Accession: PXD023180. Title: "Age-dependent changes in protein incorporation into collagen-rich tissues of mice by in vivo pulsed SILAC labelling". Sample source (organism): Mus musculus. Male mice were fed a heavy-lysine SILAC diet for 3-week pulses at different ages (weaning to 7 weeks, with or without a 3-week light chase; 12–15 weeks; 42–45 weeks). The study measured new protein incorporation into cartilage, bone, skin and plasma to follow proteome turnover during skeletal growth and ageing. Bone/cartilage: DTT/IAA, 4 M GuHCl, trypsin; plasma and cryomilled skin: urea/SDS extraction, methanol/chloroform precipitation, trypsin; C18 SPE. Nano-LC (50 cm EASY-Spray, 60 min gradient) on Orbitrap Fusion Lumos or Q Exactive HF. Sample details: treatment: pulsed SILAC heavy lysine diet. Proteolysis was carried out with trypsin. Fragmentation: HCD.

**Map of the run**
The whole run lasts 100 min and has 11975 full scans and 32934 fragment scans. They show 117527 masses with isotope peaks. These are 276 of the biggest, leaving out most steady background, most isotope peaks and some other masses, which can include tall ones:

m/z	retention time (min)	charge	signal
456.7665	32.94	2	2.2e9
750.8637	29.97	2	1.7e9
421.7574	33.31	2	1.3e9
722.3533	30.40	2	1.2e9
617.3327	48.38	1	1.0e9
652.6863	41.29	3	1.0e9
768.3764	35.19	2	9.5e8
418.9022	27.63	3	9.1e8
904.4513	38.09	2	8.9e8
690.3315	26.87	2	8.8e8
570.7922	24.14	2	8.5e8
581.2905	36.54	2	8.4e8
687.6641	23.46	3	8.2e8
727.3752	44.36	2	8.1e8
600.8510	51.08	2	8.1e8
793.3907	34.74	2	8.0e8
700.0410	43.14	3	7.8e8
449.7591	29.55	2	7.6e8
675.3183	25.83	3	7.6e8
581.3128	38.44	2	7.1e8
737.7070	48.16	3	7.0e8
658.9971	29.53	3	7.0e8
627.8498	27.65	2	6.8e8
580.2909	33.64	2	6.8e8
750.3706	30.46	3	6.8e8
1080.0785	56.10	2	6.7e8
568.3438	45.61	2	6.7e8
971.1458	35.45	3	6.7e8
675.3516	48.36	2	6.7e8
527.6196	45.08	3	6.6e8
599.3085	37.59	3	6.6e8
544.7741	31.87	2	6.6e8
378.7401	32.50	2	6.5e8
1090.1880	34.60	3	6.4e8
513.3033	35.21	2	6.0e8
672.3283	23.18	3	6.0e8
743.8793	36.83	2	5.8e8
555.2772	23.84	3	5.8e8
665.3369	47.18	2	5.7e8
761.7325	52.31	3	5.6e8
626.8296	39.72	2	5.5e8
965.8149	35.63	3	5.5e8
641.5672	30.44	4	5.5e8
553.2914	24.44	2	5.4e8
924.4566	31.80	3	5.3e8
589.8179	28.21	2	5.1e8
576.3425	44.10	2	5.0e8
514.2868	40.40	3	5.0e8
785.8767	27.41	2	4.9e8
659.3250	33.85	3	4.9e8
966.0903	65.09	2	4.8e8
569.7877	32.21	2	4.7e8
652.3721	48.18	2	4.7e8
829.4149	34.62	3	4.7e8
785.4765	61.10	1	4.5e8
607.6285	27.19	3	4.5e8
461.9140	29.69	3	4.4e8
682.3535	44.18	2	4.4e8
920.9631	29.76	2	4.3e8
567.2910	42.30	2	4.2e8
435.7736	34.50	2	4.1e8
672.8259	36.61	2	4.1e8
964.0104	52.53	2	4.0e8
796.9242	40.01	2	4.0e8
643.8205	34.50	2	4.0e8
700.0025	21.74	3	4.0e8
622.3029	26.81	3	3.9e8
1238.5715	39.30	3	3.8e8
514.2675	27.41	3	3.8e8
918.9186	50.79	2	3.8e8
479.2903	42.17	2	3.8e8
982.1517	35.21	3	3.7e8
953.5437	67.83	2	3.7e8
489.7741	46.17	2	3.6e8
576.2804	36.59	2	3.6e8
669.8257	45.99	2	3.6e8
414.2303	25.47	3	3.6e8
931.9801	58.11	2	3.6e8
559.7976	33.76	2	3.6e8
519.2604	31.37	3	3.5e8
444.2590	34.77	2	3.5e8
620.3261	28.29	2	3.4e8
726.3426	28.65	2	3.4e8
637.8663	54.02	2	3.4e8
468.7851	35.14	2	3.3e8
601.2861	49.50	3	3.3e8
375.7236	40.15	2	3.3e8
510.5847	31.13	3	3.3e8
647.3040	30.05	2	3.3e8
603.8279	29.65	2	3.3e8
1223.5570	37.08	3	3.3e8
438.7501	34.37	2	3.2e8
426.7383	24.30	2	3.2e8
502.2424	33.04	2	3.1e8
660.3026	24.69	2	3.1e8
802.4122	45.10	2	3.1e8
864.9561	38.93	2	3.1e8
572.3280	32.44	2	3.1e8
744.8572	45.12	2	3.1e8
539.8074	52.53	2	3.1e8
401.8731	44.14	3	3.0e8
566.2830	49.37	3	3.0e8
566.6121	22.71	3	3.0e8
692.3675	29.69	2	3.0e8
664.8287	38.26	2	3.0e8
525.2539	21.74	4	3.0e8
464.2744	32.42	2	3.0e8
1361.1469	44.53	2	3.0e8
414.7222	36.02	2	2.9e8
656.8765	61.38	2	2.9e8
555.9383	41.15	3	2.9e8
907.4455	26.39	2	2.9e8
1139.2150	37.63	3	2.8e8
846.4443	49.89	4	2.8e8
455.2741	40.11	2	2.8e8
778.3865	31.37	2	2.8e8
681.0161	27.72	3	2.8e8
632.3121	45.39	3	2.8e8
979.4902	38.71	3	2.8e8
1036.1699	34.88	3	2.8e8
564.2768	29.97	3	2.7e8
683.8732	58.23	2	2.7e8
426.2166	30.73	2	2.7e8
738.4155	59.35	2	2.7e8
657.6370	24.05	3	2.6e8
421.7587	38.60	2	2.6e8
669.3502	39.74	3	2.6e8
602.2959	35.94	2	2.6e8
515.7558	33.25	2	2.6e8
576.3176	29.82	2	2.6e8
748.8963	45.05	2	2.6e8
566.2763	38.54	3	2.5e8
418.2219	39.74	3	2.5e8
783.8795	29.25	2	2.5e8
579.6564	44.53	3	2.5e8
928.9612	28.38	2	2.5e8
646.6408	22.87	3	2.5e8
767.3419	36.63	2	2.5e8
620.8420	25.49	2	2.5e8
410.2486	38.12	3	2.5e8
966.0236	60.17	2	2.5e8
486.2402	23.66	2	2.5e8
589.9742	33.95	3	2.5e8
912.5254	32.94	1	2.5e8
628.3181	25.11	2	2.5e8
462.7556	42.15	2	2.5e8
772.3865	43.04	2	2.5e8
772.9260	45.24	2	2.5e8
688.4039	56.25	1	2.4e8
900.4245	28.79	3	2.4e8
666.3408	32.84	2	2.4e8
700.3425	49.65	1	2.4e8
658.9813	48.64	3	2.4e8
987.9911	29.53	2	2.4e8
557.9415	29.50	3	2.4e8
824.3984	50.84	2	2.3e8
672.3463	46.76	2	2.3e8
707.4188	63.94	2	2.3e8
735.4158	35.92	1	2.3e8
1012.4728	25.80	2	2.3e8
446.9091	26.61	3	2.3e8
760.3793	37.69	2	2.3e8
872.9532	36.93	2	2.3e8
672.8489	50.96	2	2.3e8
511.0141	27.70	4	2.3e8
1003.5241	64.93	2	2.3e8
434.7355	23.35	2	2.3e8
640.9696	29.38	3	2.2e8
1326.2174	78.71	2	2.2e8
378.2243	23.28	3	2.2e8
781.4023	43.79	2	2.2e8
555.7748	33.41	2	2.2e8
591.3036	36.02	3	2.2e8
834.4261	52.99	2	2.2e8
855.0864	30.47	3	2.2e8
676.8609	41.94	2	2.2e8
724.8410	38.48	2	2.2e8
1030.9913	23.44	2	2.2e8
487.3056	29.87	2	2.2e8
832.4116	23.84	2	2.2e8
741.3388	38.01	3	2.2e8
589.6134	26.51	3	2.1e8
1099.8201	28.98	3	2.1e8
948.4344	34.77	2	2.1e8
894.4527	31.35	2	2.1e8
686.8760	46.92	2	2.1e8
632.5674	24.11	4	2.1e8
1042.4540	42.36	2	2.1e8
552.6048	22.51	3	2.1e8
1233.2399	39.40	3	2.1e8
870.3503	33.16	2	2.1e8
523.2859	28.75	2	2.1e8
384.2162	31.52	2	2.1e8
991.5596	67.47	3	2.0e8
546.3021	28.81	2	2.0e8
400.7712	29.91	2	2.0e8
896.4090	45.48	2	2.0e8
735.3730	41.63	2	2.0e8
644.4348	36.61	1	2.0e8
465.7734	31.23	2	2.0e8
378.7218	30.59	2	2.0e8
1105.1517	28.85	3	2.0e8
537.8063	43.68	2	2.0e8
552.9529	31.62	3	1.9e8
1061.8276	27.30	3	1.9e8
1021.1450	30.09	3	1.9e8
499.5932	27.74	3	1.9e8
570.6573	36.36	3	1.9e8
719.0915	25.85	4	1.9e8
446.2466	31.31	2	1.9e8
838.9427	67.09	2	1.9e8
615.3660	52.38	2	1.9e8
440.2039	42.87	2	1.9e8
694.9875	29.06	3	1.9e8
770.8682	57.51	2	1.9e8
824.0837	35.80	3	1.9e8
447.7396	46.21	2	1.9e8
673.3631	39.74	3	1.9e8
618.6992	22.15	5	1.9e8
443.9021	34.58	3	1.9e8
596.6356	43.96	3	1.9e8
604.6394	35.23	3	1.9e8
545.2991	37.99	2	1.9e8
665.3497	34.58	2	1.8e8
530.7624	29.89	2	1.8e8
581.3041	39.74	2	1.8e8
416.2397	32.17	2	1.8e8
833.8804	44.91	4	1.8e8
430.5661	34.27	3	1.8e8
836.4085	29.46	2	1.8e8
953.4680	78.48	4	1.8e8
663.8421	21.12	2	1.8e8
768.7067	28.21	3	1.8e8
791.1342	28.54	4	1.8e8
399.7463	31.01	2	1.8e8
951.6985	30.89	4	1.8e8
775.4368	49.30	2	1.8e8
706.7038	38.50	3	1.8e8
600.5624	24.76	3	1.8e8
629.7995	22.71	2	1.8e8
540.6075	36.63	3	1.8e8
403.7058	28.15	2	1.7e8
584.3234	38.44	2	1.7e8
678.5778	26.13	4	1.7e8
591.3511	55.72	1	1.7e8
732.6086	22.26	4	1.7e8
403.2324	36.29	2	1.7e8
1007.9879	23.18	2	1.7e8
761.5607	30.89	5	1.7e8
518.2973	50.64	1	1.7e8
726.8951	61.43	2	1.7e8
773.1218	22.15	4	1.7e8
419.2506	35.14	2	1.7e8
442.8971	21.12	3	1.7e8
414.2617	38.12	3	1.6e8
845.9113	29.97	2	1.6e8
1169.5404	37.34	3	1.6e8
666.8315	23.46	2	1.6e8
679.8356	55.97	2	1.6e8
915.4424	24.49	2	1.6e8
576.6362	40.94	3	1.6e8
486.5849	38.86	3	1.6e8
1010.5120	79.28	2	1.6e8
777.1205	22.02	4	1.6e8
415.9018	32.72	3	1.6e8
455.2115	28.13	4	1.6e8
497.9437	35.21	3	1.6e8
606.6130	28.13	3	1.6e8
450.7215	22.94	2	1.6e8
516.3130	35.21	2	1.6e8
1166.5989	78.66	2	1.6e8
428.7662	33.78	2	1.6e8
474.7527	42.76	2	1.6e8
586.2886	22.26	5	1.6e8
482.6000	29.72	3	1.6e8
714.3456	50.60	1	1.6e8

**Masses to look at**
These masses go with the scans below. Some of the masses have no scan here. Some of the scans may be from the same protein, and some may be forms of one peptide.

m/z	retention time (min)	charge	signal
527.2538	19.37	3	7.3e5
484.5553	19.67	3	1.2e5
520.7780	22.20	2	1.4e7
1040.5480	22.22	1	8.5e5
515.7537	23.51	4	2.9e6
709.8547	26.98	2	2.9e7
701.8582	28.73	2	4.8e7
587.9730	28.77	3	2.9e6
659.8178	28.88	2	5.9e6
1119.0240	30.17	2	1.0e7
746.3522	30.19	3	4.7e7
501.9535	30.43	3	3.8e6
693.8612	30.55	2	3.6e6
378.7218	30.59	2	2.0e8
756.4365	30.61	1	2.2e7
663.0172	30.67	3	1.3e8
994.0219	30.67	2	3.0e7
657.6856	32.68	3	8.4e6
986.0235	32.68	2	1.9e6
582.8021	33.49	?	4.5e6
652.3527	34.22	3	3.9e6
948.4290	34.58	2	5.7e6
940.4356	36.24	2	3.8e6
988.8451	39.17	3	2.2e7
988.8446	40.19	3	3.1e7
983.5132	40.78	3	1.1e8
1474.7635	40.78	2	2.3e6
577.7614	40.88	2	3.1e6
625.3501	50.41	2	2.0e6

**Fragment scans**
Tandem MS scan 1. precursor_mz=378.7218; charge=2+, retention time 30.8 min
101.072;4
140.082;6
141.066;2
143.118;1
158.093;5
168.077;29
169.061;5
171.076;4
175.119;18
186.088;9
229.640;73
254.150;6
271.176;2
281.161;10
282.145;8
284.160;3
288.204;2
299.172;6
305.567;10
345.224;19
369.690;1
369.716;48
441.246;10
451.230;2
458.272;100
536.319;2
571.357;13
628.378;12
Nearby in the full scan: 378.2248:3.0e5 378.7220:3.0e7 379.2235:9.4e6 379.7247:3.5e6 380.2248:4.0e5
Best candidate: QGLP[+15.9949]GLR (0.90)
Fragment assignments: y1 175.119, y2 288.204, y3 345.224, y4 458.272, y4++ 229.640, y5 571.357, y6 628.378, b2 186.088, b3 299.172, y4-NH3 441.246, b2-H2O 168.077, b2-NH3 169.061, b3-H2O 281.161, b3-NH3 282.145, b5-H2O 451.230, a1 101.072, a2 158.093, a3 271.176, parent-H2O++ 369.716, internal-P[+15.9949]G 171.076, internal-GLP[+15.9949] 284.160

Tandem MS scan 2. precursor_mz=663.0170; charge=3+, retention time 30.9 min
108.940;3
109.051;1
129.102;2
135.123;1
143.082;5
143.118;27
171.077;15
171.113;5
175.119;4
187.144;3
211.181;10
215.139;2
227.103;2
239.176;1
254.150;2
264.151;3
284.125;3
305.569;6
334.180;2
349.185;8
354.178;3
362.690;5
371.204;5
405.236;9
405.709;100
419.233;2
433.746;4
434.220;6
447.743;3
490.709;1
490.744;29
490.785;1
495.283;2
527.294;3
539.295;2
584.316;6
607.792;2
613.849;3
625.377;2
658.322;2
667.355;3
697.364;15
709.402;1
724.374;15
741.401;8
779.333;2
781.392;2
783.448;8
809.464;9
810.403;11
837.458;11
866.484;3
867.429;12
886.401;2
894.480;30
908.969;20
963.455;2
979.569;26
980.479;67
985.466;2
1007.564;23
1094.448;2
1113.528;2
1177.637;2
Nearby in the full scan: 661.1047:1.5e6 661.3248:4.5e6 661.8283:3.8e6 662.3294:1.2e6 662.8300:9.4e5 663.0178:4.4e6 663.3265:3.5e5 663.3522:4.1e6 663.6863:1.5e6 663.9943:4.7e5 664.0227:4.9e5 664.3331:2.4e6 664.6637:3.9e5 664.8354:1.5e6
Best candidate: GIPVRGEQGIP[+15.9949]GP[+15.9949]P[+15.9949]GPTGPR (0.90)
Fragment assignments: y1 175.119, y5 527.294, y5++ 264.151, y6 584.316, y7 697.364, y7++ 349.185, y8 810.403, y8++ 405.709, y9 867.429, y9++ 434.220, y10 980.479, y10++ 490.744, y18++ 908.969, b2 171.113, b7 709.402, b8 837.458, b8++ 419.233, b9 894.480, b9++ 447.743, b10 1007.564, b12 1177.637, y10-NH3 963.455, b10-H2O++ 495.283, a2 143.118, a8 809.464, a9 866.484, a10 979.569, internal-P[+15.9949]G-CO 143.082, internal-P[+15.9949]G 171.077, internal-P[+15.9949]P[+15.9949] 227.103, internal-P[+15.9949]GP[+15.9949] 284.125, internal-PVRGE 539.295, internal-PVRGEQ 667.355

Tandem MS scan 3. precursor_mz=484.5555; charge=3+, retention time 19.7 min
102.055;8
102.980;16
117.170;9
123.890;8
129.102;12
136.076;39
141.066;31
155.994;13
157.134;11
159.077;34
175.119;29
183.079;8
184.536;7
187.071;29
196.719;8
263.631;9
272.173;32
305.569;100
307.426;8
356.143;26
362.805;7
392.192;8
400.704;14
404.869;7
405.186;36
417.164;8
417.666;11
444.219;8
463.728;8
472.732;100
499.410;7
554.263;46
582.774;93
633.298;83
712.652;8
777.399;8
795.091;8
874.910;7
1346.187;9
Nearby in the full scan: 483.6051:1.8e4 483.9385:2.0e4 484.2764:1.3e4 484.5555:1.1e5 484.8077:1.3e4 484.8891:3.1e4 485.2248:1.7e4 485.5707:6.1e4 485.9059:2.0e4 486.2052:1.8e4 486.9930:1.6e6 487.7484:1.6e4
Best candidate: GETGYGSP[+15.9949]GRP[+15.9949]GER (0.70)
Fragment assignments: y1 175.119, y7++ 400.704, y8++ 444.219, y9++ 472.732, y10++ 554.263, y11++ 582.774, y12++ 633.298, b2 187.071, y7-NH3++ 392.192, y9-H2O++ 463.728, a2 159.077, E immonium 102.055, Y immonium 136.076

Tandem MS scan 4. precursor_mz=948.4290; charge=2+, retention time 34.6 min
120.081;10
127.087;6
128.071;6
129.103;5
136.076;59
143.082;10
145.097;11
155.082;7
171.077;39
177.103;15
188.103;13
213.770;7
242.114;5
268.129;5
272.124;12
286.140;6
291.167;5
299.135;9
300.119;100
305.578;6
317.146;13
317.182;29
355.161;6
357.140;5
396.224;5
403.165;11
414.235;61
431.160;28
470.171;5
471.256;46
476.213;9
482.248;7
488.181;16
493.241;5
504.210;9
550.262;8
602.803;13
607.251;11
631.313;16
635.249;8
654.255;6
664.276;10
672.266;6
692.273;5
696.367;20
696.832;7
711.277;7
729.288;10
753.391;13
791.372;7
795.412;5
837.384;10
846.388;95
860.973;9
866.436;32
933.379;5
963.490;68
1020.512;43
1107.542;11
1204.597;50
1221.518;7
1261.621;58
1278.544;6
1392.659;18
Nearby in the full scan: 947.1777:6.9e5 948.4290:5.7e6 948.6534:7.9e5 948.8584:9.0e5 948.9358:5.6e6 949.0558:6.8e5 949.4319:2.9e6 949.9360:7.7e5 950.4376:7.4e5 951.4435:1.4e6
Best candidate: GFP[+15.9949]GEMGPSGPP[+15.9949]GPQGPP[+15.9949]GK (0.70)
Fragment assignments: y3 317.182, y4 414.235, y5 471.256, y7 696.367, y8 753.391, y9 866.436, y10 963.490, y10++ 482.248, y11 1020.512, y12 1107.542, y13 1204.597, y13++ 602.803, y14 1261.621, y14++ 631.313, y15 1392.659, y15++ 696.832, y18++ 846.388, b5 504.210, b6 635.249, b7 692.273, b10 933.379, y1-H2O 129.103, y4-H2O 396.224, y18-H2O++ 837.384, a2 177.103, a5 476.213, a6 607.251, a7 664.276, internal-GP-CO 127.087, internal-P[+15.9949]G-CO 143.082, internal-GP 155.082, internal-P[+15.9949]G 171.077, internal-GPS 242.114, internal-GPP[+15.9949] 268.129, internal-GPSG 299.135, internal-P[+15.9949]GE 300.119, internal-SGPP[+15.9949] 355.161, internal-P[+15.9949]GEM 431.160, internal-P[+15.9949]GEMG 488.181, internal-PP[+15.9949]GPQ 493.241, internal-PP[+15.9949]GPQG 550.262, F immonium 120.081

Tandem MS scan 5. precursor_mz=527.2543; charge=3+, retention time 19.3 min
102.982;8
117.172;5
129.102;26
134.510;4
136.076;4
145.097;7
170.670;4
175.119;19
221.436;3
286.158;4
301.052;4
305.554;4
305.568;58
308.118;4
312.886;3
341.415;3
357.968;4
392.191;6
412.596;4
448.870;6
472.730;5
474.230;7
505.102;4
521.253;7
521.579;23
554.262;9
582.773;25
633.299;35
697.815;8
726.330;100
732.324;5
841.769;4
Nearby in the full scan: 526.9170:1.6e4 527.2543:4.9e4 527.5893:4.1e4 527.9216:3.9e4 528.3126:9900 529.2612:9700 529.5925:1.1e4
Best candidate: KGETGYGSP[+15.9949]GRP[+15.9949]GER (0.70)
Fragment assignments: y1 175.119, y4 474.230, y9++ 472.730, y10++ 554.262, y11++ 582.773, y12++ 633.299, y13++ 697.815, y14++ 726.330, y7-NH3++ 392.191, parent-H2O+++ 521.253, parent-NH3+++ 521.579, Y immonium 136.076

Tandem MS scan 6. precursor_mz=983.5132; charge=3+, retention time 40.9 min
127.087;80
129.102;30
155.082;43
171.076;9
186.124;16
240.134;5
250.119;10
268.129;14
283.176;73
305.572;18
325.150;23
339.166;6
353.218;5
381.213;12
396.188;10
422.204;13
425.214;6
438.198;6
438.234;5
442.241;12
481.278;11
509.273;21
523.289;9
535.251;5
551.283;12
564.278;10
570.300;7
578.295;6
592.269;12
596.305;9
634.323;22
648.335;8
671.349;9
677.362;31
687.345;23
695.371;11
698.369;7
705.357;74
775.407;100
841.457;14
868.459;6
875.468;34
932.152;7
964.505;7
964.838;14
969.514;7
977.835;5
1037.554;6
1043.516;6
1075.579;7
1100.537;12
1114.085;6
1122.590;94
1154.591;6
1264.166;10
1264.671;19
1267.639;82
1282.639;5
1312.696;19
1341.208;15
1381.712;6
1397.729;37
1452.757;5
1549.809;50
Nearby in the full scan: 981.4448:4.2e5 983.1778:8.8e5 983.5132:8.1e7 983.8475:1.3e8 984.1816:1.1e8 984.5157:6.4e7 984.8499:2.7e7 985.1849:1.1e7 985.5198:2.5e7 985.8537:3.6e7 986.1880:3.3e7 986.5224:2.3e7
Best candidate: GPP[+15.9949]GPP[+15.9949]GIP[+15.9949]GPAGISVPGKP[+15.9949]GQQGLTGAP[+15.9949]GPR (0.65)
Fragment assignments: y4 442.241, y6 570.300, y7 671.349, y9 841.457, y10 969.514, y12 1154.591, y13 1267.639, y13++ 634.323, y14++ 698.369, y15 1452.757, y16 1549.809, y16++ 775.407, y18++ 868.459, y22++ 1037.554, y24++ 1122.590, y27++ 1264.166, y28++ 1312.696, y29++ 1341.208, y30++ 1397.729, y30+++ 932.152, y31+++ 964.505, b2 155.082, b3 268.129, b4 325.150, b5 422.204, b6 535.251, b7 592.269, b8 705.357, b12 1043.516, b13 1100.537, y4-NH3 425.214, y24-NH3++ 1114.085, b3-H2O 250.119, b8-H2O 687.345, b15-H2O 1282.639, b16-H2O 1381.712, a2 127.087, a3 240.134, a7 564.278, a8 677.362, parent-NH3+++ 977.835, internal-P[+15.9949]G 171.076, internal-GK 186.124, internal-PGK 283.176, internal-P[+15.9949]GPA 339.166, internal-PP[+15.9949]GI 381.213, internal-P[+15.9949]GPAG 396.188, internal-P[+15.9949]GPP[+15.9949]G 438.198, internal-P[+15.9949]GPAGI 509.273, internal-P[+15.9949]GPP[+15.9949]GI 551.283, y31+++ isotope 964.838, y27++ isotope 1264.671

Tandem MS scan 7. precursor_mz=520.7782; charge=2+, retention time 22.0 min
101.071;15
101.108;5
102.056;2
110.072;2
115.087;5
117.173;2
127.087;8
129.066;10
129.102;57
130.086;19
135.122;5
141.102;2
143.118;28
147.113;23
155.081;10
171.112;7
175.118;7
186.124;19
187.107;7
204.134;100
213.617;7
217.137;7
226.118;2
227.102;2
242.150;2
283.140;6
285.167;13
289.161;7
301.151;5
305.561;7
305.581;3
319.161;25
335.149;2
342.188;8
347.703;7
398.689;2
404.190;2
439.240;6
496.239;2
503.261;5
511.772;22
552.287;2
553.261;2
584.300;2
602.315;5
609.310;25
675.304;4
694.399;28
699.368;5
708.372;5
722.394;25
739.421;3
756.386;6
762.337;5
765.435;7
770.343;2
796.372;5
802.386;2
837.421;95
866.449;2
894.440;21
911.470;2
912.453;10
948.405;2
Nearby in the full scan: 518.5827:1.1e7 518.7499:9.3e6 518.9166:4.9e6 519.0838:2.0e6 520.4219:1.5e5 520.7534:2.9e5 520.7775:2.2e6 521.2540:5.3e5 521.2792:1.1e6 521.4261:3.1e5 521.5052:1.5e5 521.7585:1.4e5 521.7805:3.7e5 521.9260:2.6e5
Best candidate: GARGPP[+15.9949]GLDGK (0.90)
Fragment assignments: y1 147.113, y2 204.134, y3 319.161, y6 602.315, y7 699.368, y8 756.386, b2 129.066, b3 285.167, b4 342.188, b5 439.240, b6 552.287, b7 609.310, b8 722.394, b9 837.421, b10 894.440, y1-H2O 129.102, y1-NH3 130.086, y2-H2O 186.124, y2-NH3 187.107, y3-H2O 301.151, y6-H2O 584.300, a2 101.071, a8 694.399, a10 866.449, parent-H2O++ 511.772, internal-GP-CO 127.087, internal-GL-CO 143.118, internal-GP 155.081, internal-GL 171.112, internal-PP[+15.9949]GLD 496.239, internal-PP[+15.9949]GLDG 553.261, K immonium 101.108

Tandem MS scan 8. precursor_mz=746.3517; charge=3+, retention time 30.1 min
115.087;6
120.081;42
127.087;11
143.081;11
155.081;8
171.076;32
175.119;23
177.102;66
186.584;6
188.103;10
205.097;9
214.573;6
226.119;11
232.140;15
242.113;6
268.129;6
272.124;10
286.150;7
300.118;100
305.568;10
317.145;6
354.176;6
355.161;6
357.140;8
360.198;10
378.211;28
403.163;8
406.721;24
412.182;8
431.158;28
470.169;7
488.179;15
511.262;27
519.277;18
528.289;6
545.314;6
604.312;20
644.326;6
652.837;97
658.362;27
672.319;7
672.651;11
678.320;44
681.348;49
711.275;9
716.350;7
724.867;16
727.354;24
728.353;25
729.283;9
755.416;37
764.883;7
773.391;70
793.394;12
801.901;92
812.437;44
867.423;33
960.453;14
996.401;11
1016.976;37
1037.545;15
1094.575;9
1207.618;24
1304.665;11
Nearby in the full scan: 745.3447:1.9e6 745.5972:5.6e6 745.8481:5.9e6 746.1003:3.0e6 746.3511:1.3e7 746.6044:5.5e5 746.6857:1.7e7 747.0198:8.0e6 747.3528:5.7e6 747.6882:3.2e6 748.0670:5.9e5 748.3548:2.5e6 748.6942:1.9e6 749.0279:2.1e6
Best candidate: GFP[+15.9949]GEMGPSGPP[+15.9949]GPQGPP[+15.9949]GKQGR (0.90)
Fragment assignments: y1 175.119, y2 232.140, y3 360.198, y5 545.314, y6 658.362, y7 755.416, y7++ 378.211, y8 812.437, y8++ 406.721, y10 1037.545, y10++ 519.277, y11 1094.575, y12 1207.618, y12++ 604.312, y13 1304.665, y13++ 652.837, y14++ 681.348, y15++ 724.867, y16++ 773.391, y17++ 801.901, y18++ 867.423, y20++ 960.453, y21++ 1016.976, y21+++ 678.320, b2 205.097, y5-NH3 528.289, y13-NH3++ 644.326, y15-NH3++ 716.350, y16-NH3++ 764.883, y17-NH3++ 793.394, a2 177.102, internal-GP-CO 127.087, internal-P[+15.9949]G-CO 143.081, internal-GP 155.081, internal-P[+15.9949]G 171.076, internal-PQ 226.119, internal-GPS 242.113, internal-GPP[+15.9949] 268.129, internal-P[+15.9949]GE 300.118, internal-SGPP[+15.9949] 355.161, internal-P[+15.9949]GEM 431.158, internal-P[+15.9949]GEMG 488.179, F immonium 120.081

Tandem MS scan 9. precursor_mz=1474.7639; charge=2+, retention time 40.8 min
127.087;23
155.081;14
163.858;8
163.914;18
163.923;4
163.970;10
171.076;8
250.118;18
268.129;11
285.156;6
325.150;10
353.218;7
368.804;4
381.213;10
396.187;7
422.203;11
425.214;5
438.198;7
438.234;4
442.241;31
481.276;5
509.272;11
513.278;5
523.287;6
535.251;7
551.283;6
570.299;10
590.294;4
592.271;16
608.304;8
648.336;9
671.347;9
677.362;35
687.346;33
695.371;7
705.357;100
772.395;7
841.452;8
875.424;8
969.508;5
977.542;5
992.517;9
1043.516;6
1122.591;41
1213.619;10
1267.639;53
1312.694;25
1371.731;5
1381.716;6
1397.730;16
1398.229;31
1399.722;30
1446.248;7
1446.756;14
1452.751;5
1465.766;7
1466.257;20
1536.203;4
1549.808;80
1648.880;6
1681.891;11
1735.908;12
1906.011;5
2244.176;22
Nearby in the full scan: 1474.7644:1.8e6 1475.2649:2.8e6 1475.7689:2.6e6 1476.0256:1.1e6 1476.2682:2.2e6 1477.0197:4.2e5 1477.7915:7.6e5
Best candidate: GPP[+15.9949]GPP[+15.9949]GIP[+15.9949]GPAGISVPGKP[+15.9949]GQQGLTGAP[+15.9949]GPR (0.65)
Fragment assignments: y4 442.241, y5 513.278, y6 570.299, y7 671.347, y9 841.452, y10 969.508, y13 1267.639, y15 1452.751, y16 1549.808, y17 1648.880, y18 1735.908, y20 1906.011, y24 2244.176, y24++ 1122.591, y28++ 1312.694, y30++ 1397.730, y31++ 1446.248, b2 155.081, b3 268.129, b4 325.150, b5 422.203, b6 535.251, b7 592.271, b8 705.357, b10 875.424, b12 1043.516, b14 1213.619, b16 1399.722, b19 1681.891, y4-NH3 425.214, b3-H2O 250.118, b8-H2O 687.346, b16-H2O 1381.716, a2 127.087, a8 677.362, a16 1371.731, parent-H2O++ 1465.766, parent-NH3++ 1466.257, internal-P[+15.9949]G 171.076, internal-PP[+15.9949]GI 381.213, internal-P[+15.9949]GPAG 396.187, internal-P[+15.9949]GPP[+15.9949]G 438.198, internal-P[+15.9949]GPAGI 509.272, internal-P[+15.9949]GPP[+15.9949]GI 551.283, y30++ isotope 1398.229, y31++ isotope 1446.756

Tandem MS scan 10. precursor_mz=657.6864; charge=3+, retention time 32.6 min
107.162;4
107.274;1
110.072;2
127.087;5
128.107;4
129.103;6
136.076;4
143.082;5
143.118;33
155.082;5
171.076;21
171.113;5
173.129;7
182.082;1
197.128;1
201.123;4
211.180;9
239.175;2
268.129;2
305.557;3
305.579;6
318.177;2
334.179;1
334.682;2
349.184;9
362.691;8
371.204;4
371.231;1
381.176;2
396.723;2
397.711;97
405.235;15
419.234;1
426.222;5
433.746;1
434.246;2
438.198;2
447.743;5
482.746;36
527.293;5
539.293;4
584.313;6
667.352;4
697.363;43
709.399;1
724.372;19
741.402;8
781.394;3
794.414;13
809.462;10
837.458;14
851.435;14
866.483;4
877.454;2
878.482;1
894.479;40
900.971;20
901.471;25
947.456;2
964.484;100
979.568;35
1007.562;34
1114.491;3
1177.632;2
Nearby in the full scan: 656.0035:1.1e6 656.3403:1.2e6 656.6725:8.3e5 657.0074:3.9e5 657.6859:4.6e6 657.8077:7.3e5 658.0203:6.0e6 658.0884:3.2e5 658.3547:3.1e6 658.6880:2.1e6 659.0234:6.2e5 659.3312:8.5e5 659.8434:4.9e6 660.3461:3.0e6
Relative to scan 2, the neutral mass is about 15.99 Da lighter. The peaks in common include scan 2's b9, b9++, b10, b12, y5, y6, y7 and y7++. Shifted by that mass, divided by the ion's charge: scan 2's y8 to 794.414, y8++ to 397.711, y9 to 851.435, y9++ to 426.222, y10 to 964.484.
Best candidate: GIPVRGEQGIP[+15.9949]GPP[+15.9949]GPTGPR (0.90)
Fragment assignments: y5 527.293, y6 584.313, y7 697.363, y7++ 349.184, y8 794.414, y8++ 397.711, y9 851.435, y9++ 426.222, y10 964.484, y10++ 482.746, y11++ 539.293, y18++ 900.971, b2 171.113, b7 709.399, b8 837.458, b8++ 419.234, b9 894.479, b9++ 447.743, b10 1007.562, b12 1177.632, y10-NH3 947.456, b9-NH3 877.454, a2 143.118, a8 809.462, a9 866.483, a10 979.568, internal-GP-CO 127.087, internal-P[+15.9949]G-CO 143.082, internal-GP 155.082, internal-P[+15.9949]G 171.076, internal-PV 197.128, internal-P[+15.9949]GP 268.129, internal-P[+15.9949]GPP[+15.9949] 381.176, internal-P[+15.9949]GPP[+15.9949]G 438.198, internal-PVRGEQ 667.352, y18++ isotope 901.471

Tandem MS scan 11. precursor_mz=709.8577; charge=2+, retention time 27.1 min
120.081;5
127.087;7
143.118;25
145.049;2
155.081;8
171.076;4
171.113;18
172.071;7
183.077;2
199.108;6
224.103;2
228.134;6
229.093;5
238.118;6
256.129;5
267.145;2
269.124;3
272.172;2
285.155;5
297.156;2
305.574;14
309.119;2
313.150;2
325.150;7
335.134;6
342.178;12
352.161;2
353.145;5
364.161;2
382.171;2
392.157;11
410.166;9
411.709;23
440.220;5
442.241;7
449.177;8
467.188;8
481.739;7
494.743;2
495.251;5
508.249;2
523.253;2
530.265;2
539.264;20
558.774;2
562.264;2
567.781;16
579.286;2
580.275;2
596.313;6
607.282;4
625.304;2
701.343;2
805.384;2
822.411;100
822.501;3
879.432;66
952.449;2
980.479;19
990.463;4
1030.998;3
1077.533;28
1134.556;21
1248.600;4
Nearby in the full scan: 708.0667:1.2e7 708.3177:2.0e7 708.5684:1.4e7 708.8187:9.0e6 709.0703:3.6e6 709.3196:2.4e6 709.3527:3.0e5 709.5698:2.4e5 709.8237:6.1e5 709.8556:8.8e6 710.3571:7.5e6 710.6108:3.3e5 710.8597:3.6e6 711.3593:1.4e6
Best candidate: GLNGPTGP[+15.9949]P[+15.9949]GPP[+15.9949]GPR (0.50); GLNGPTGPP[+15.9949]GP[+15.9949]P[+15.9949]GPR (0.20)
Too few site-determining ions to place the modification firmly.
Fragment assignments (top candidate): y2 272.172, y4 442.241, y6 596.313, y8 822.411, y8++ 411.709, y9 879.432, y9++ 440.220, y10 980.479, y11 1077.533, y12 1134.556, y12++ 567.781, y13 1248.600, b2 171.113, b3 285.155, b4 342.178, y10-H2O++ 481.739, y11-H2O++ 530.265, y12-H2O++ 558.774, b3-H2O 267.145, b4-NH3 325.150, b6-NH3 523.253, b7-H2O 579.286, b7-NH3 580.275, b9-H2O 805.384, a2 143.118, parent-NH3++ 701.343, internal-GP-CO 127.087, internal-GP 155.081, internal-GP[+15.9949] 171.076, internal-NG 172.071, internal-PT 199.108, internal-LN 228.134, internal-GPT-H2O 238.118, internal-GPT 256.129, internal-NGP 269.124, internal-GPTG 313.150

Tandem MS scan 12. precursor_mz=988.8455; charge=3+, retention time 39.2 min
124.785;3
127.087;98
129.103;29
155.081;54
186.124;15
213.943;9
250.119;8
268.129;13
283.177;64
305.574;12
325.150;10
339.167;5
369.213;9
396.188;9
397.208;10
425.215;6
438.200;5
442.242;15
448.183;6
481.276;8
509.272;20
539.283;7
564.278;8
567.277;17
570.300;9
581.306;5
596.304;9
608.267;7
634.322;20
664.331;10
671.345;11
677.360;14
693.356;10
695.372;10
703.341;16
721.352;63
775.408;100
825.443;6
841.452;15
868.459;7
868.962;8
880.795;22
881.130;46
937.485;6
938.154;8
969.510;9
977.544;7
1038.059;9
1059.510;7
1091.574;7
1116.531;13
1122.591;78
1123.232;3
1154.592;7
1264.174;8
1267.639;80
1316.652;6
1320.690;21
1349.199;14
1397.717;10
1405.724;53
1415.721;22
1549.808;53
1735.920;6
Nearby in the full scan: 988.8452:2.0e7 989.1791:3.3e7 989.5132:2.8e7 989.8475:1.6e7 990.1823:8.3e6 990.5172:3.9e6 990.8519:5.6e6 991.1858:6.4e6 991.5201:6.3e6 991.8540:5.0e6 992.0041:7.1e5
Best candidate: GPP[+15.9949]GP[+15.9949]P[+15.9949]GIP[+15.9949]GPAGISVPGKP[+15.9949]GQQGLTGAP[+15.9949]GPR (0.65)
Fragment assignments: y4 442.242, y6 570.300, y7 671.345, y9 841.452, y10 969.510, y12 1154.592, y13 1267.639, y13++ 634.322, y16 1549.808, y16++ 775.408, y18 1735.920, y18++ 868.459, y24++ 1122.591, y27++ 1264.174, y28++ 1320.690, y29++ 1349.199, y30++ 1405.724, y30+++ 937.485, b2 155.081, b3 268.129, b4 325.150, b5 438.200, b7 608.267, b8 721.352, b12 1059.510, b13 1116.531, b15 1316.652, b16 1415.721, y4-NH3 425.215, b3-H2O 250.119, b8-H2O 703.341, b16-H2O 1397.717, a2 127.087, a8 693.356, internal-GK 186.124, internal-PGK 283.177, internal-P[+15.9949]GPA 339.167, internal-P[+15.9949]GPAG 396.188, internal-P[+15.9949]P[+15.9949]GI 397.208, internal-P[+15.9949]GPAGI 509.272, internal-P[+15.9949]GP[+15.9949]P[+15.9949]GI 567.277, internal-PGKP[+15.9949]GQ 581.306, y18++ isotope 868.962

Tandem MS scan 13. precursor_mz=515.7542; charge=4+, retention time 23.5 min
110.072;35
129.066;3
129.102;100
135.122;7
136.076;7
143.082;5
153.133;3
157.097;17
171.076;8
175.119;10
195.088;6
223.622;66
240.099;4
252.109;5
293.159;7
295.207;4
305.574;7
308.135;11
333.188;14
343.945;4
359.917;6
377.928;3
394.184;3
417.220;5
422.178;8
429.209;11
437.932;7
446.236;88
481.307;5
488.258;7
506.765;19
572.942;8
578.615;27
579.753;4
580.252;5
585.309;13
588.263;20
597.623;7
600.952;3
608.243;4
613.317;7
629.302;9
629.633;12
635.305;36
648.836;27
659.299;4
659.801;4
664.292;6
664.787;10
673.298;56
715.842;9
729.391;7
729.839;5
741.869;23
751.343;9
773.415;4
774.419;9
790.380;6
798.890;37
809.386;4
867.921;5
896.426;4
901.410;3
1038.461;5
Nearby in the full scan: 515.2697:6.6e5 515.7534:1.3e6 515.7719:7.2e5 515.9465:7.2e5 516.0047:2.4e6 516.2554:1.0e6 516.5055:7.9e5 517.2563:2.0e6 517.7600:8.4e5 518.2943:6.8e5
Best candidate: GVP[+15.9949]GHNGEAGPRGEP[+15.9949]GIP[+15.9949]GTR (0.70)
Fragment assignments: y1 175.119, y3 333.188, y4 446.236, y4++ 223.622, y7 729.391, y12++ 613.317, y13++ 648.836, y15++ 741.869, y16++ 798.890, y17+++ 578.615, y18+++ 597.623, y19+++ 635.305, b2 157.097, b16++ 751.343, b20+++ 629.302, y4-NH3 429.209, y16-NH3++ 790.380, a2 129.102, internal-AG 129.066, internal-P[+15.9949]G-CO 143.082, internal-P[+15.9949]G 171.076, internal-GH 195.088, internal-HN 252.109, internal-P[+15.9949]GH 308.135, internal-P[+15.9949]GHN 422.178, internal-P[+15.9949]GHNGE 608.243, H immonium 110.072, b20+++ isotope 629.633

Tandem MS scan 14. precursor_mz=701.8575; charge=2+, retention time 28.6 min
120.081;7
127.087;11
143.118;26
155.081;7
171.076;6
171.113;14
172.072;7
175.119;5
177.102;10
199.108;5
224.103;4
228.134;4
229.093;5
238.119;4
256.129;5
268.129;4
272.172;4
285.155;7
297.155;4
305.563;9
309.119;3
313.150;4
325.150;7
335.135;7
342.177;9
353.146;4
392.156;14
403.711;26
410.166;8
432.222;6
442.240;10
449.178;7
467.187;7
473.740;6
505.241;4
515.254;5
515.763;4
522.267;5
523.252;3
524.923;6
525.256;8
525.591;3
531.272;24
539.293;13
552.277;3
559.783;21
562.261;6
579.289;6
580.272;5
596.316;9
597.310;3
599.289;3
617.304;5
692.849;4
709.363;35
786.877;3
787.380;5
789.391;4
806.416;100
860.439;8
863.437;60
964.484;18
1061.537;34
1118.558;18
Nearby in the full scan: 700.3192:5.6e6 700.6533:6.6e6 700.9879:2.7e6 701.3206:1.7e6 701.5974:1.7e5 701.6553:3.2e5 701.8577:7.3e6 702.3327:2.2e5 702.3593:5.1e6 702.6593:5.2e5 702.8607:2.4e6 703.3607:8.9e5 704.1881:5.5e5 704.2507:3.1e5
Best candidate: GLNGPTGPP[+15.9949]GPP[+15.9949]GPR (0.75)
Fragment assignments: y1 175.119, y2 272.172, y4 442.240, y5 539.293, y6 596.316, y7 709.363, y8 806.416, y8++ 403.711, y9 863.437, y9++ 432.222, y10 964.484, y11 1061.537, y11++ 531.272, y12 1118.558, y12++ 559.783, b2 171.113, b3 285.155, b4 342.177, y10-H2O++ 473.740, b3-NH3 268.129, b4-NH3 325.150, b6-H2O 522.267, b6-NH3 523.252, b7-H2O 579.289, b7-NH3 580.272, b9-H2O 789.391, a2 143.118, parent-H2O++ 692.849, internal-GP-CO 127.087, internal-GP 155.081, internal-P[+15.9949]G 171.076, internal-NG 172.072, internal-PT 199.108, internal-LN 228.134, internal-GPT-H2O 238.119, internal-GPT 256.129, internal-GPTG 313.150

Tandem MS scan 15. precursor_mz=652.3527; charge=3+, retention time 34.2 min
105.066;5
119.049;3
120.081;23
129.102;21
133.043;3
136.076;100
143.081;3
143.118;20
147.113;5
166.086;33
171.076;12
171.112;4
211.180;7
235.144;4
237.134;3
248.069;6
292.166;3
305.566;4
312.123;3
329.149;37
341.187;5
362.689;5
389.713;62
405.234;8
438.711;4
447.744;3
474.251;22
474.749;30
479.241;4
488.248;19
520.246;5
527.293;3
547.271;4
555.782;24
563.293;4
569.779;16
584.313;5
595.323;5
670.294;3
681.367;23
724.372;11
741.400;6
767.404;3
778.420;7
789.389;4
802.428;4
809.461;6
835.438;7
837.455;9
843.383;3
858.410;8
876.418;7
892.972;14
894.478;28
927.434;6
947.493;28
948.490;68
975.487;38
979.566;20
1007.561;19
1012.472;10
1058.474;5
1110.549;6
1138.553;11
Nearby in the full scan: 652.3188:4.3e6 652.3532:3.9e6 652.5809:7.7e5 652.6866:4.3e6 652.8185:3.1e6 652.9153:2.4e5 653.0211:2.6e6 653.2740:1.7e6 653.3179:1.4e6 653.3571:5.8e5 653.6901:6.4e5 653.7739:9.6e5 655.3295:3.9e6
Best candidate: GIPVRGEQGIP[+15.9949]GPPGPTGPR (0.40)
Fragment assignments: y5 527.293, y6 584.313, y7 681.367, y7++ 341.187, y8 778.420, y8++ 389.713, y9 835.438, y10 948.490, y10++ 474.749, y18++ 892.972, b2 171.112, b8 837.455, b9 894.478, b9++ 447.744, b10 1007.561, a2 143.118, a8 809.461, a10 979.566

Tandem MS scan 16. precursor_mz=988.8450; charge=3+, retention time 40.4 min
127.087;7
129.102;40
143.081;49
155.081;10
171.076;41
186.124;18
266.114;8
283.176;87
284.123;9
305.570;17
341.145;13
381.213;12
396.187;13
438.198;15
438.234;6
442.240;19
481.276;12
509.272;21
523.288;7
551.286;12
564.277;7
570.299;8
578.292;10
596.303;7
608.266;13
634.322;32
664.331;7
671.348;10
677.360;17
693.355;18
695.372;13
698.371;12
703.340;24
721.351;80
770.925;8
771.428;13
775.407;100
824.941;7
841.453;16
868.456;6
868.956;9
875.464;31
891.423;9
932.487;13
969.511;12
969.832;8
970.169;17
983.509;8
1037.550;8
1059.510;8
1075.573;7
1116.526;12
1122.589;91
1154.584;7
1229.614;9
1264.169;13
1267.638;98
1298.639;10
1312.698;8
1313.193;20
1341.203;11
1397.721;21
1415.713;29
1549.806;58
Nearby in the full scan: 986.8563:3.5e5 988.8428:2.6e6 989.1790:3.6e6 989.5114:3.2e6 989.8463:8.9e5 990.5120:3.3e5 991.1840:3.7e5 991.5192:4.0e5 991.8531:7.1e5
Best candidate: GP[+15.9949]P[+15.9949]GPP[+15.9949]GIP[+15.9949]GPAGISVPGKP[+15.9949]GQQGLTGAP[+15.9949]GPR (0.65)
Fragment assignments: y4 442.240, y6 570.299, y7 671.348, y9 841.453, y10 969.511, y12 1154.584, y13 1267.638, y13++ 634.322, y14++ 698.371, y16 1549.806, y16++ 775.407, y17++ 824.941, y18++ 868.456, y22++ 1037.550, y24++ 1122.589, y27++ 1264.169, y28++ 1312.698, y29++ 1341.203, y30++ 1397.721, y31+++ 969.832, b2 171.076, b3 284.123, b4 341.145, b5 438.198, b7 608.266, b8 721.351, b10 891.423, b12 1059.510, b13 1116.526, b14 1229.614, b16 1415.713, b3-H2O 266.114, b8-H2O 703.340, b15-H2O 1298.639, a2 143.081, a8 693.355, internal-GP-CO 127.087, internal-GP 155.081, internal-GK 186.124, internal-PGK 283.176, internal-PP[+15.9949]GI 381.213, internal-P[+15.9949]GPAG 396.187, internal-P[+15.9949]GPAGI 509.272, y18++ isotope 868.956, y31+++ isotope 970.169, y28++ isotope 1313.193

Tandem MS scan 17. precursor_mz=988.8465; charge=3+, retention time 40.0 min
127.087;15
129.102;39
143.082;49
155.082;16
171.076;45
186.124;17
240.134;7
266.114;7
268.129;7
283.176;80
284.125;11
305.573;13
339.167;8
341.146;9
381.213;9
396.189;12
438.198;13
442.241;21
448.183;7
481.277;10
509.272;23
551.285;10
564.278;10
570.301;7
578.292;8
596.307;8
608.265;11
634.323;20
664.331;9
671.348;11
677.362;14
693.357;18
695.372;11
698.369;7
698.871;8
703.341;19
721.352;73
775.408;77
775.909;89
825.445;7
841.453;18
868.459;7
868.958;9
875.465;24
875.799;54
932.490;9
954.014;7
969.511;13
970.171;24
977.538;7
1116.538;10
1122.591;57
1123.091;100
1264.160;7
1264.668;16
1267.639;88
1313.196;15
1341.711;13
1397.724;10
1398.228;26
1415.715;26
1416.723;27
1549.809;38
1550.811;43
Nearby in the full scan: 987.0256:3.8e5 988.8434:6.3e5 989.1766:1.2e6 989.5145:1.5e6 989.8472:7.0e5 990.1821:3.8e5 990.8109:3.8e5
Best candidate: GP[+15.9949]P[+15.9949]GPP[+15.9949]GIP[+15.9949]GPAGISVPGKP[+15.9949]GQQGLTGAP[+15.9949]GPR (0.60)
Fragment assignments: y4 442.241, y6 570.301, y7 671.348, y9 841.453, y10 969.511, y13 1267.639, y13++ 634.323, y14++ 698.369, y16 1549.809, y16++ 775.408, y18++ 868.459, y24++ 1122.591, y27++ 1264.160, y30++ 1397.724, b2 171.076, b3 284.125, b4 341.146, b5 438.198, b7 608.265, b8 721.352, b13 1116.538, b16 1415.715, b3-H2O 266.114, b8-H2O 703.341, a2 143.082, a8 693.357, internal-GP-CO 127.087, internal-GP 155.082, internal-GK 186.124, internal-P[+15.9949]GP 268.129, internal-PGK 283.176, internal-P[+15.9949]GPA 339.167, internal-PP[+15.9949]GI 381.213, internal-P[+15.9949]GPAG 396.189, internal-P[+15.9949]GPAGI 509.272, internal-P[+15.9949]GPP[+15.9949]GI 551.285, y14++ isotope 698.871, y16++ isotope 775.909, y18++ isotope 868.958, y24++ isotope 1123.091, y27++ isotope 1264.668, y30++ isotope 1398.228, b16 isotope 1416.723, y16 isotope 1550.811

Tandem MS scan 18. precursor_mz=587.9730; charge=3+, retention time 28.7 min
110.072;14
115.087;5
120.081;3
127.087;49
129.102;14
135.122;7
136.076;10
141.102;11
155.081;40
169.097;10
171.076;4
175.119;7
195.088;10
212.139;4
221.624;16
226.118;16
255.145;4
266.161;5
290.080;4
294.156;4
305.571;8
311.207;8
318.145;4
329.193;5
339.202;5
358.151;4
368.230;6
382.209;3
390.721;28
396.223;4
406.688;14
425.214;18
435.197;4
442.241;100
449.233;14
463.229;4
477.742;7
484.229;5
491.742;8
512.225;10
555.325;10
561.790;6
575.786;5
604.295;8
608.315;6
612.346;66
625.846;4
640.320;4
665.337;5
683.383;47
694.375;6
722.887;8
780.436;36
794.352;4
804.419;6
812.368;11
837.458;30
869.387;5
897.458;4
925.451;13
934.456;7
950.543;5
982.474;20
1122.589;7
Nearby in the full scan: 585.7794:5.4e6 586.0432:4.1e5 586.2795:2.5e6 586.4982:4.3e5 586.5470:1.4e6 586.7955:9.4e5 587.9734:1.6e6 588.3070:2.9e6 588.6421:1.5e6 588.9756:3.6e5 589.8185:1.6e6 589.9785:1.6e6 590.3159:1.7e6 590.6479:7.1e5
Best candidate: GPYGHKGDIGPAGLP[+15.9949]GPR (0.90)
Fragment assignments: y1 175.119, y3 329.193, y4 442.241, y4++ 221.624, y5 555.325, y6 612.346, y7 683.383, y8 780.436, y8++ 390.721, y9 837.458, y10 950.543, y12 1122.589, y13++ 625.846, y14++ 694.375, y15++ 722.887, y16++ 804.419, b2 155.081, b3 318.145, b5 512.225, b6 640.320, b8 812.368, b8++ 406.688, b9 925.451, b9++ 463.229, b10 982.474, b10++ 491.742, b12++ 575.786, b13++ 604.295, y2-NH3 255.145, y4-NH3 425.214, y8-NH3++ 382.209, b8-H2O 794.352, a2 127.087, a5 484.229, a9 897.458, internal-PA-CO 141.102, internal-PA 169.097, internal-P[+15.9949]G 171.076, internal-GH 195.088, internal-GPA 226.118, internal-HK 266.161, internal-IGPA 339.202, internal-YGH 358.151, H immonium 110.072, Y immonium 136.076

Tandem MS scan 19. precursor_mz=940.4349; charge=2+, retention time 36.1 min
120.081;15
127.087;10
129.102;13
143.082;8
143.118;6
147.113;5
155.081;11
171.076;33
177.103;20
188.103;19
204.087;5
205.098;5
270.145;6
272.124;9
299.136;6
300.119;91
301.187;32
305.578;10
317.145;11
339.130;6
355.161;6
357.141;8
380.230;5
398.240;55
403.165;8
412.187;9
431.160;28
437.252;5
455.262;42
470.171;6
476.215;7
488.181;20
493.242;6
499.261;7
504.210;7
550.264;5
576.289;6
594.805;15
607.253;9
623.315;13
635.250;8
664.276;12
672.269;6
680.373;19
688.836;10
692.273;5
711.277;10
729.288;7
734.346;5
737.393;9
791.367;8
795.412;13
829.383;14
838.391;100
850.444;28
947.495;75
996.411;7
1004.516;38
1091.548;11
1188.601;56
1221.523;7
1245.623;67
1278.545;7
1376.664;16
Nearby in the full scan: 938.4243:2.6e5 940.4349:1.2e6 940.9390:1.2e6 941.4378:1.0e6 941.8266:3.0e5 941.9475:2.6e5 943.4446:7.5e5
Compared with scan 8, this peptide measures about 357.18 Da lighter. Recurring here: scan 8's b2. Moved by the same mass: scan 8's y6 to 301.187 (y3 here), y7 to 398.240 (y4 here), y8 to 455.262 (y5 here), y10 to 680.373 (y7 here), y11 to 737.393 (y8 here).
Best candidate: GFP[+15.9949]GEMGPSGPP[+15.9949]GPQGPPGK (0.70)
Fragment assignments: y1 147.113, y3 301.187, y4 398.240, y5 455.262, y7 680.373, y8 737.393, y9 850.444, y10 947.495, y11 1004.516, y12 1091.548, y13 1188.601, y13++ 594.805, y14 1245.623, y14++ 623.315, y15 1376.664, y15++ 688.836, y18++ 838.391, b2 205.098, b5 504.210, b6 635.250, b7 692.273, y1-H2O 129.102, y4-H2O 380.230, y18-H2O++ 829.383, a2 177.103, a5 476.215, a6 607.253, a7 664.276, internal-GP-CO 127.087, internal-P[+15.9949]G-CO 143.082, internal-GP 155.081, internal-P[+15.9949]G 171.076, internal-GPSG 299.136, internal-P[+15.9949]GE 300.119, internal-SGPP[+15.9949] 355.161, internal-P[+15.9949]GEM 431.160, internal-P[+15.9949]GEMG 488.181, internal-PP[+15.9949]GPQ 493.242, internal-PP[+15.9949]GPQG 550.264, F immonium 120.081

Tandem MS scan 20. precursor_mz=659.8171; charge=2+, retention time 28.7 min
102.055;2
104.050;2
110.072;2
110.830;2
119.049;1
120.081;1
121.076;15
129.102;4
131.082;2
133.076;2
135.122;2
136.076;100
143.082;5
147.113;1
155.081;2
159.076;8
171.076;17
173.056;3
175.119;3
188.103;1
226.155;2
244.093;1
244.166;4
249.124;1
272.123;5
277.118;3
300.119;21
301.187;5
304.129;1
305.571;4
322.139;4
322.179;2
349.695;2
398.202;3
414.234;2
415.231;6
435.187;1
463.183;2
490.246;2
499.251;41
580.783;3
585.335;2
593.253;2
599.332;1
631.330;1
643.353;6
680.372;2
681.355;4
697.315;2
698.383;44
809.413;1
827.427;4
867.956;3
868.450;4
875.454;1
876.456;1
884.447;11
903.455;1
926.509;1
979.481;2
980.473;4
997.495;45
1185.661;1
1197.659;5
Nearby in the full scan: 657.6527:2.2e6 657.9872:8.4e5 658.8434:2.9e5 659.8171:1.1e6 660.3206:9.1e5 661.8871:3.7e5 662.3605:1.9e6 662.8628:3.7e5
Best candidate: TGYP[+15.9949]GEP[+15.9949]GLNGPK (0.90)
Fragment assignments: y1 147.113, y2 244.166, y3 301.187, y4 415.231, y6 585.335, y7 698.383, y7++ 349.695, y8 827.427, y9 884.447, y10 997.495, y10++ 499.251, y11++ 580.783, b2 159.076, b3 322.139, b4 435.187, y1-H2O 129.102, y2-H2O 226.155, y4-NH3 398.202, y7-NH3 681.355, y8-H2O 809.413, y10-H2O 979.481, y10-NH3 980.473, y10-H2O++ 490.246, b3-H2O 304.129, a2 131.082, internal-P[+15.9949]G-CO 143.082, internal-GP 155.081, internal-P[+15.9949]G 171.076, internal-YP[+15.9949]-CO 249.124, internal-YP[+15.9949] 277.118, internal-P[+15.9949]GE 300.119, internal-YP[+15.9949]GE 463.183, E immonium 102.055, Y immonium 136.076

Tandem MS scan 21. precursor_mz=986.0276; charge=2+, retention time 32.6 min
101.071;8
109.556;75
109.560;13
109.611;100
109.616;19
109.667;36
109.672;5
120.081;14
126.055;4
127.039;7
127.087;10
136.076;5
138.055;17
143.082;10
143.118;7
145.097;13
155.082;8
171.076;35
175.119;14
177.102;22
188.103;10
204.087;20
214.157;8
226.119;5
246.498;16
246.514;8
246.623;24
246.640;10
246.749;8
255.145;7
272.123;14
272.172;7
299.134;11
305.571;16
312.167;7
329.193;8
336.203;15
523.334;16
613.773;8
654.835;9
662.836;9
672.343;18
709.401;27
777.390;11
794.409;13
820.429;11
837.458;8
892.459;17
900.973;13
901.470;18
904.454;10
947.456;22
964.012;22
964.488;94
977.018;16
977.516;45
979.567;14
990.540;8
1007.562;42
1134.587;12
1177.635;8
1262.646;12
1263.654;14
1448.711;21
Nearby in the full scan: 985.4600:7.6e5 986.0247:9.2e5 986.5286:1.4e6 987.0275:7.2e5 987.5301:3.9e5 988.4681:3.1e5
Best candidate: GIPVRGEQGIP[+15.9949]GPP[+15.9949]GPTGPR (0.35)
Fragment assignments: y1 175.119, y2 272.172, y3 329.193, y8 794.409, y10 964.488, y12 1134.587, y13 1262.646, y15 1448.711, y18++ 900.973, b5 523.334, b7 709.401, b8 837.458, b10 1007.562, b12 1177.635, y2-NH3 255.145, y3-NH3 312.167, y8-NH3 777.390, y10-NH3 947.456, y18-NH3++ 892.459, b8-NH3 820.429, b10-NH3 990.540, a2 143.118, a10 979.567, parent-H2O++ 977.018, parent-NH3++ 977.516, Q immonium 101.071, y18++ isotope 901.470, y13 isotope 1263.654

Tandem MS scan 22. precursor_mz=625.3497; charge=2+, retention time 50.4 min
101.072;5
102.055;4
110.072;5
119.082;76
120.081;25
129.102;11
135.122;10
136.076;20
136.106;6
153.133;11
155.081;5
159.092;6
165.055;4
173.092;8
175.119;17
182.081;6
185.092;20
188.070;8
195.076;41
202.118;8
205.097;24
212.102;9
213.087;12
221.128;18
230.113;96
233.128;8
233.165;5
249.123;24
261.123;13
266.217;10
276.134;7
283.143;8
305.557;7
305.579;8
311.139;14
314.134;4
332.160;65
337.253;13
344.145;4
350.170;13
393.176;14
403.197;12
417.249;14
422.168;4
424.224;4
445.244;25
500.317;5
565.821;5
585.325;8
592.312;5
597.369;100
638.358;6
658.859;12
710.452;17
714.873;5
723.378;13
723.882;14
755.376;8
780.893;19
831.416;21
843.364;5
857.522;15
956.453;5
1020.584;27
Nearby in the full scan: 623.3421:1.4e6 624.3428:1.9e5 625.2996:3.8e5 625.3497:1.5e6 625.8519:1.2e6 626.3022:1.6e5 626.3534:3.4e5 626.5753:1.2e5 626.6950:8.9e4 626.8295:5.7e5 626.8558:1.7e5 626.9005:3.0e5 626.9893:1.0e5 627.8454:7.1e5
Best candidate: TQYFIPYAIK[+6.0201] (0.99)
Fragment assignments: y1 153.133, y2 266.217, y3 337.253, y4 500.317, y5 597.369, y6 710.452, y7 857.522, y8 1020.584, b2 230.113, b3 393.176, y1-H2O 135.122, y1-NH3 136.106, b2-H2O 212.102, b2-NH3 213.087, a2 202.118, internal-PYA 332.160, internal-YFI 424.224, internal-IPYA 445.244, Q immonium 101.072, F immonium 120.081, Y immonium 136.076

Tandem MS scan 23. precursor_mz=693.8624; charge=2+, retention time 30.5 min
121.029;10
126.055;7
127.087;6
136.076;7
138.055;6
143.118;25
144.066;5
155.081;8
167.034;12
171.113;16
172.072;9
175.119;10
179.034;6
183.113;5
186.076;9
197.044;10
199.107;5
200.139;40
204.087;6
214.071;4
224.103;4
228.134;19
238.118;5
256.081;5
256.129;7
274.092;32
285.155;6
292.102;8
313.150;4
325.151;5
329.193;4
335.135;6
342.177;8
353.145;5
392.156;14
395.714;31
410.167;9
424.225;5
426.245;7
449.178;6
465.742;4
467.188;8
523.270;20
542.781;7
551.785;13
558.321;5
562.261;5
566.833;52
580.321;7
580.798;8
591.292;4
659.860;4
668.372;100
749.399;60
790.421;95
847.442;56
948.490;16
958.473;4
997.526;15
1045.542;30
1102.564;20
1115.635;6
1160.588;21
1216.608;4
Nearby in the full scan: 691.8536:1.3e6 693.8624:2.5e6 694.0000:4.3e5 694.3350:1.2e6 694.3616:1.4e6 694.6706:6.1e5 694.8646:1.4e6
Best candidate: GLNGPTGPP[+15.9949]GPPGPR (0.70)
Fragment assignments: y1 175.119, y3 329.193, y4 426.245, y6 580.321, y8 790.421, y8++ 395.714, y9 847.442, y9++ 424.225, y10 948.490, y11 1045.542, y11++ 523.270, y12 1102.564, y12++ 551.785, y13 1216.608, b2 171.113, b3 285.155, b4 342.177, y10-H2O++ 465.742, y12-H2O++ 542.781, b4-NH3 325.151, a2 143.118, internal-GP-CO 127.087, internal-GP 155.081, internal-NG 172.072, internal-PT 199.107, internal-LN-CO 200.139, internal-LN 228.134, internal-GPT-H2O 238.118, internal-GPT 256.129, internal-GPTG 313.150

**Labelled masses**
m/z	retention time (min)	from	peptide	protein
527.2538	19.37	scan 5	KGETGYGSP[+15.9949]GRP[+15.9949]GER (uncertain)	Col10a1, if the peptide is right
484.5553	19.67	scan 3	GETGYGSP[+15.9949]GRP[+15.9949]GER (uncertain)	Col10a1, if the peptide is right
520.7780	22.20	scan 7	GARGPP[+15.9949]GLDGK	Col10a1
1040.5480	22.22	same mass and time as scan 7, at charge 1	GARGPP[+15.9949]GLDGK	Col10a1
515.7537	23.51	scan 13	GVP[+15.9949]GHNGEAGPRGEP[+15.9949]GIP[+15.9949]GTR (uncertain)	Col10a1, if the peptide is right
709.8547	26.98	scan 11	GLNGPTGP[+15.9949]P[+15.9949]GPP[+15.9949]GPR (uncertain)	Col10a1, if the peptide is right
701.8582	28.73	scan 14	GLNGPTGPP[+15.9949]GPP[+15.9949]GPR (uncertain)	Col10a1, if the peptide is right
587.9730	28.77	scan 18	GPYGHKGDIGPAGLP[+15.9949]GPR	Col10a1
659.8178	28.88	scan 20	TGYP[+15.9949]GEP[+15.9949]GLNGPK	Col10a1
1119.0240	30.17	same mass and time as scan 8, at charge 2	GFP[+15.9949]GEMGPSGPP[+15.9949]GPQGPP[+15.9949]GKQGR	Col10a1
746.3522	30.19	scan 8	GFP[+15.9949]GEMGPSGPP[+15.9949]GPQGPP[+15.9949]GKQGR	Col10a1
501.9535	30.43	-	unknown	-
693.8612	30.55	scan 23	GLNGPTGPP[+15.9949]GPPGPR (uncertain)	Col10a1, if the peptide is right
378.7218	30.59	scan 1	QGLP[+15.9949]GLR	Col10a1
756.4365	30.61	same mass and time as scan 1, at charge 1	QGLP[+15.9949]GLR	Col10a1
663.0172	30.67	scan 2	GIPVRGEQGIP[+15.9949]GP[+15.9949]P[+15.9949]GPTGPR	Col10a1
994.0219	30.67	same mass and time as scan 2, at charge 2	GIPVRGEQGIP[+15.9949]GP[+15.9949]P[+15.9949]GPTGPR	Col10a1
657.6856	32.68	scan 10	GIPVRGEQGIP[+15.9949]GPP[+15.9949]GPTGPR	Col10a1
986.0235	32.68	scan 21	GIPVRGEQGIP[+15.9949]GPP[+15.9949]GPTGPR (only a guess)	Col10a1, if the peptide is right
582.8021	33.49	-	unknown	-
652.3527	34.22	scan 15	GIPVRGEQGIP[+15.9949]GPPGPTGPR (only a guess)	Col10a1, if the peptide is right
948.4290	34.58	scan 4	GFP[+15.9949]GEMGPSGPP[+15.9949]GPQGPP[+15.9949]GK (uncertain)	Col10a1, if the peptide is right
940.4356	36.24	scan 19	GFP[+15.9949]GEMGPSGPP[+15.9949]GPQGPPGK (uncertain)	Col10a1, if the peptide is right
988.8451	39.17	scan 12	GPP[+15.9949]GP[+15.9949]P[+15.9949]GIP[+15.9949]GPAGISVPGKP[+15.9949]GQQGLTGAP[+15.9949]GPR (uncertain)	Col10a1, if the peptide is right
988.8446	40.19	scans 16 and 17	GP[+15.9949]P[+15.9949]GPP[+15.9949]GIP[+15.9949]GPAGISVPGKP[+15.9949]GQQGLTGAP[+15.9949]GPR (uncertain)	Col10a1, if the peptide is right
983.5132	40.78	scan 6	GPP[+15.9949]GPP[+15.9949]GIP[+15.9949]GPAGISVPGKP[+15.9949]GQQGLTGAP[+15.9949]GPR (uncertain)	Col10a1, if the peptide is right
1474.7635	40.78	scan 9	GPP[+15.9949]GPP[+15.9949]GIP[+15.9949]GPAGISVPGKP[+15.9949]GQQGLTGAP[+15.9949]GPR (uncertain)	Col10a1, if the peptide is right
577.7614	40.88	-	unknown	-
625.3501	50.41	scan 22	TQYFIPYAIK[+6.0201]	Col10a1

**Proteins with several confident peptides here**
- Scans 1, 2, 7, 8, 10, 18, 20 and 22: 7 peptides of Collagen alpha-1(X) chain (Col10a1, Q05306). These scans cover residues 40-49, 52-71, 121-138, 238-260, 301-307 and 377-400 of its 680 residues. Scans 3, 4, 5, 6, 9, 11, 12, 13, 14, 15, 16, 17, 19, 21 and 23 may belong here too.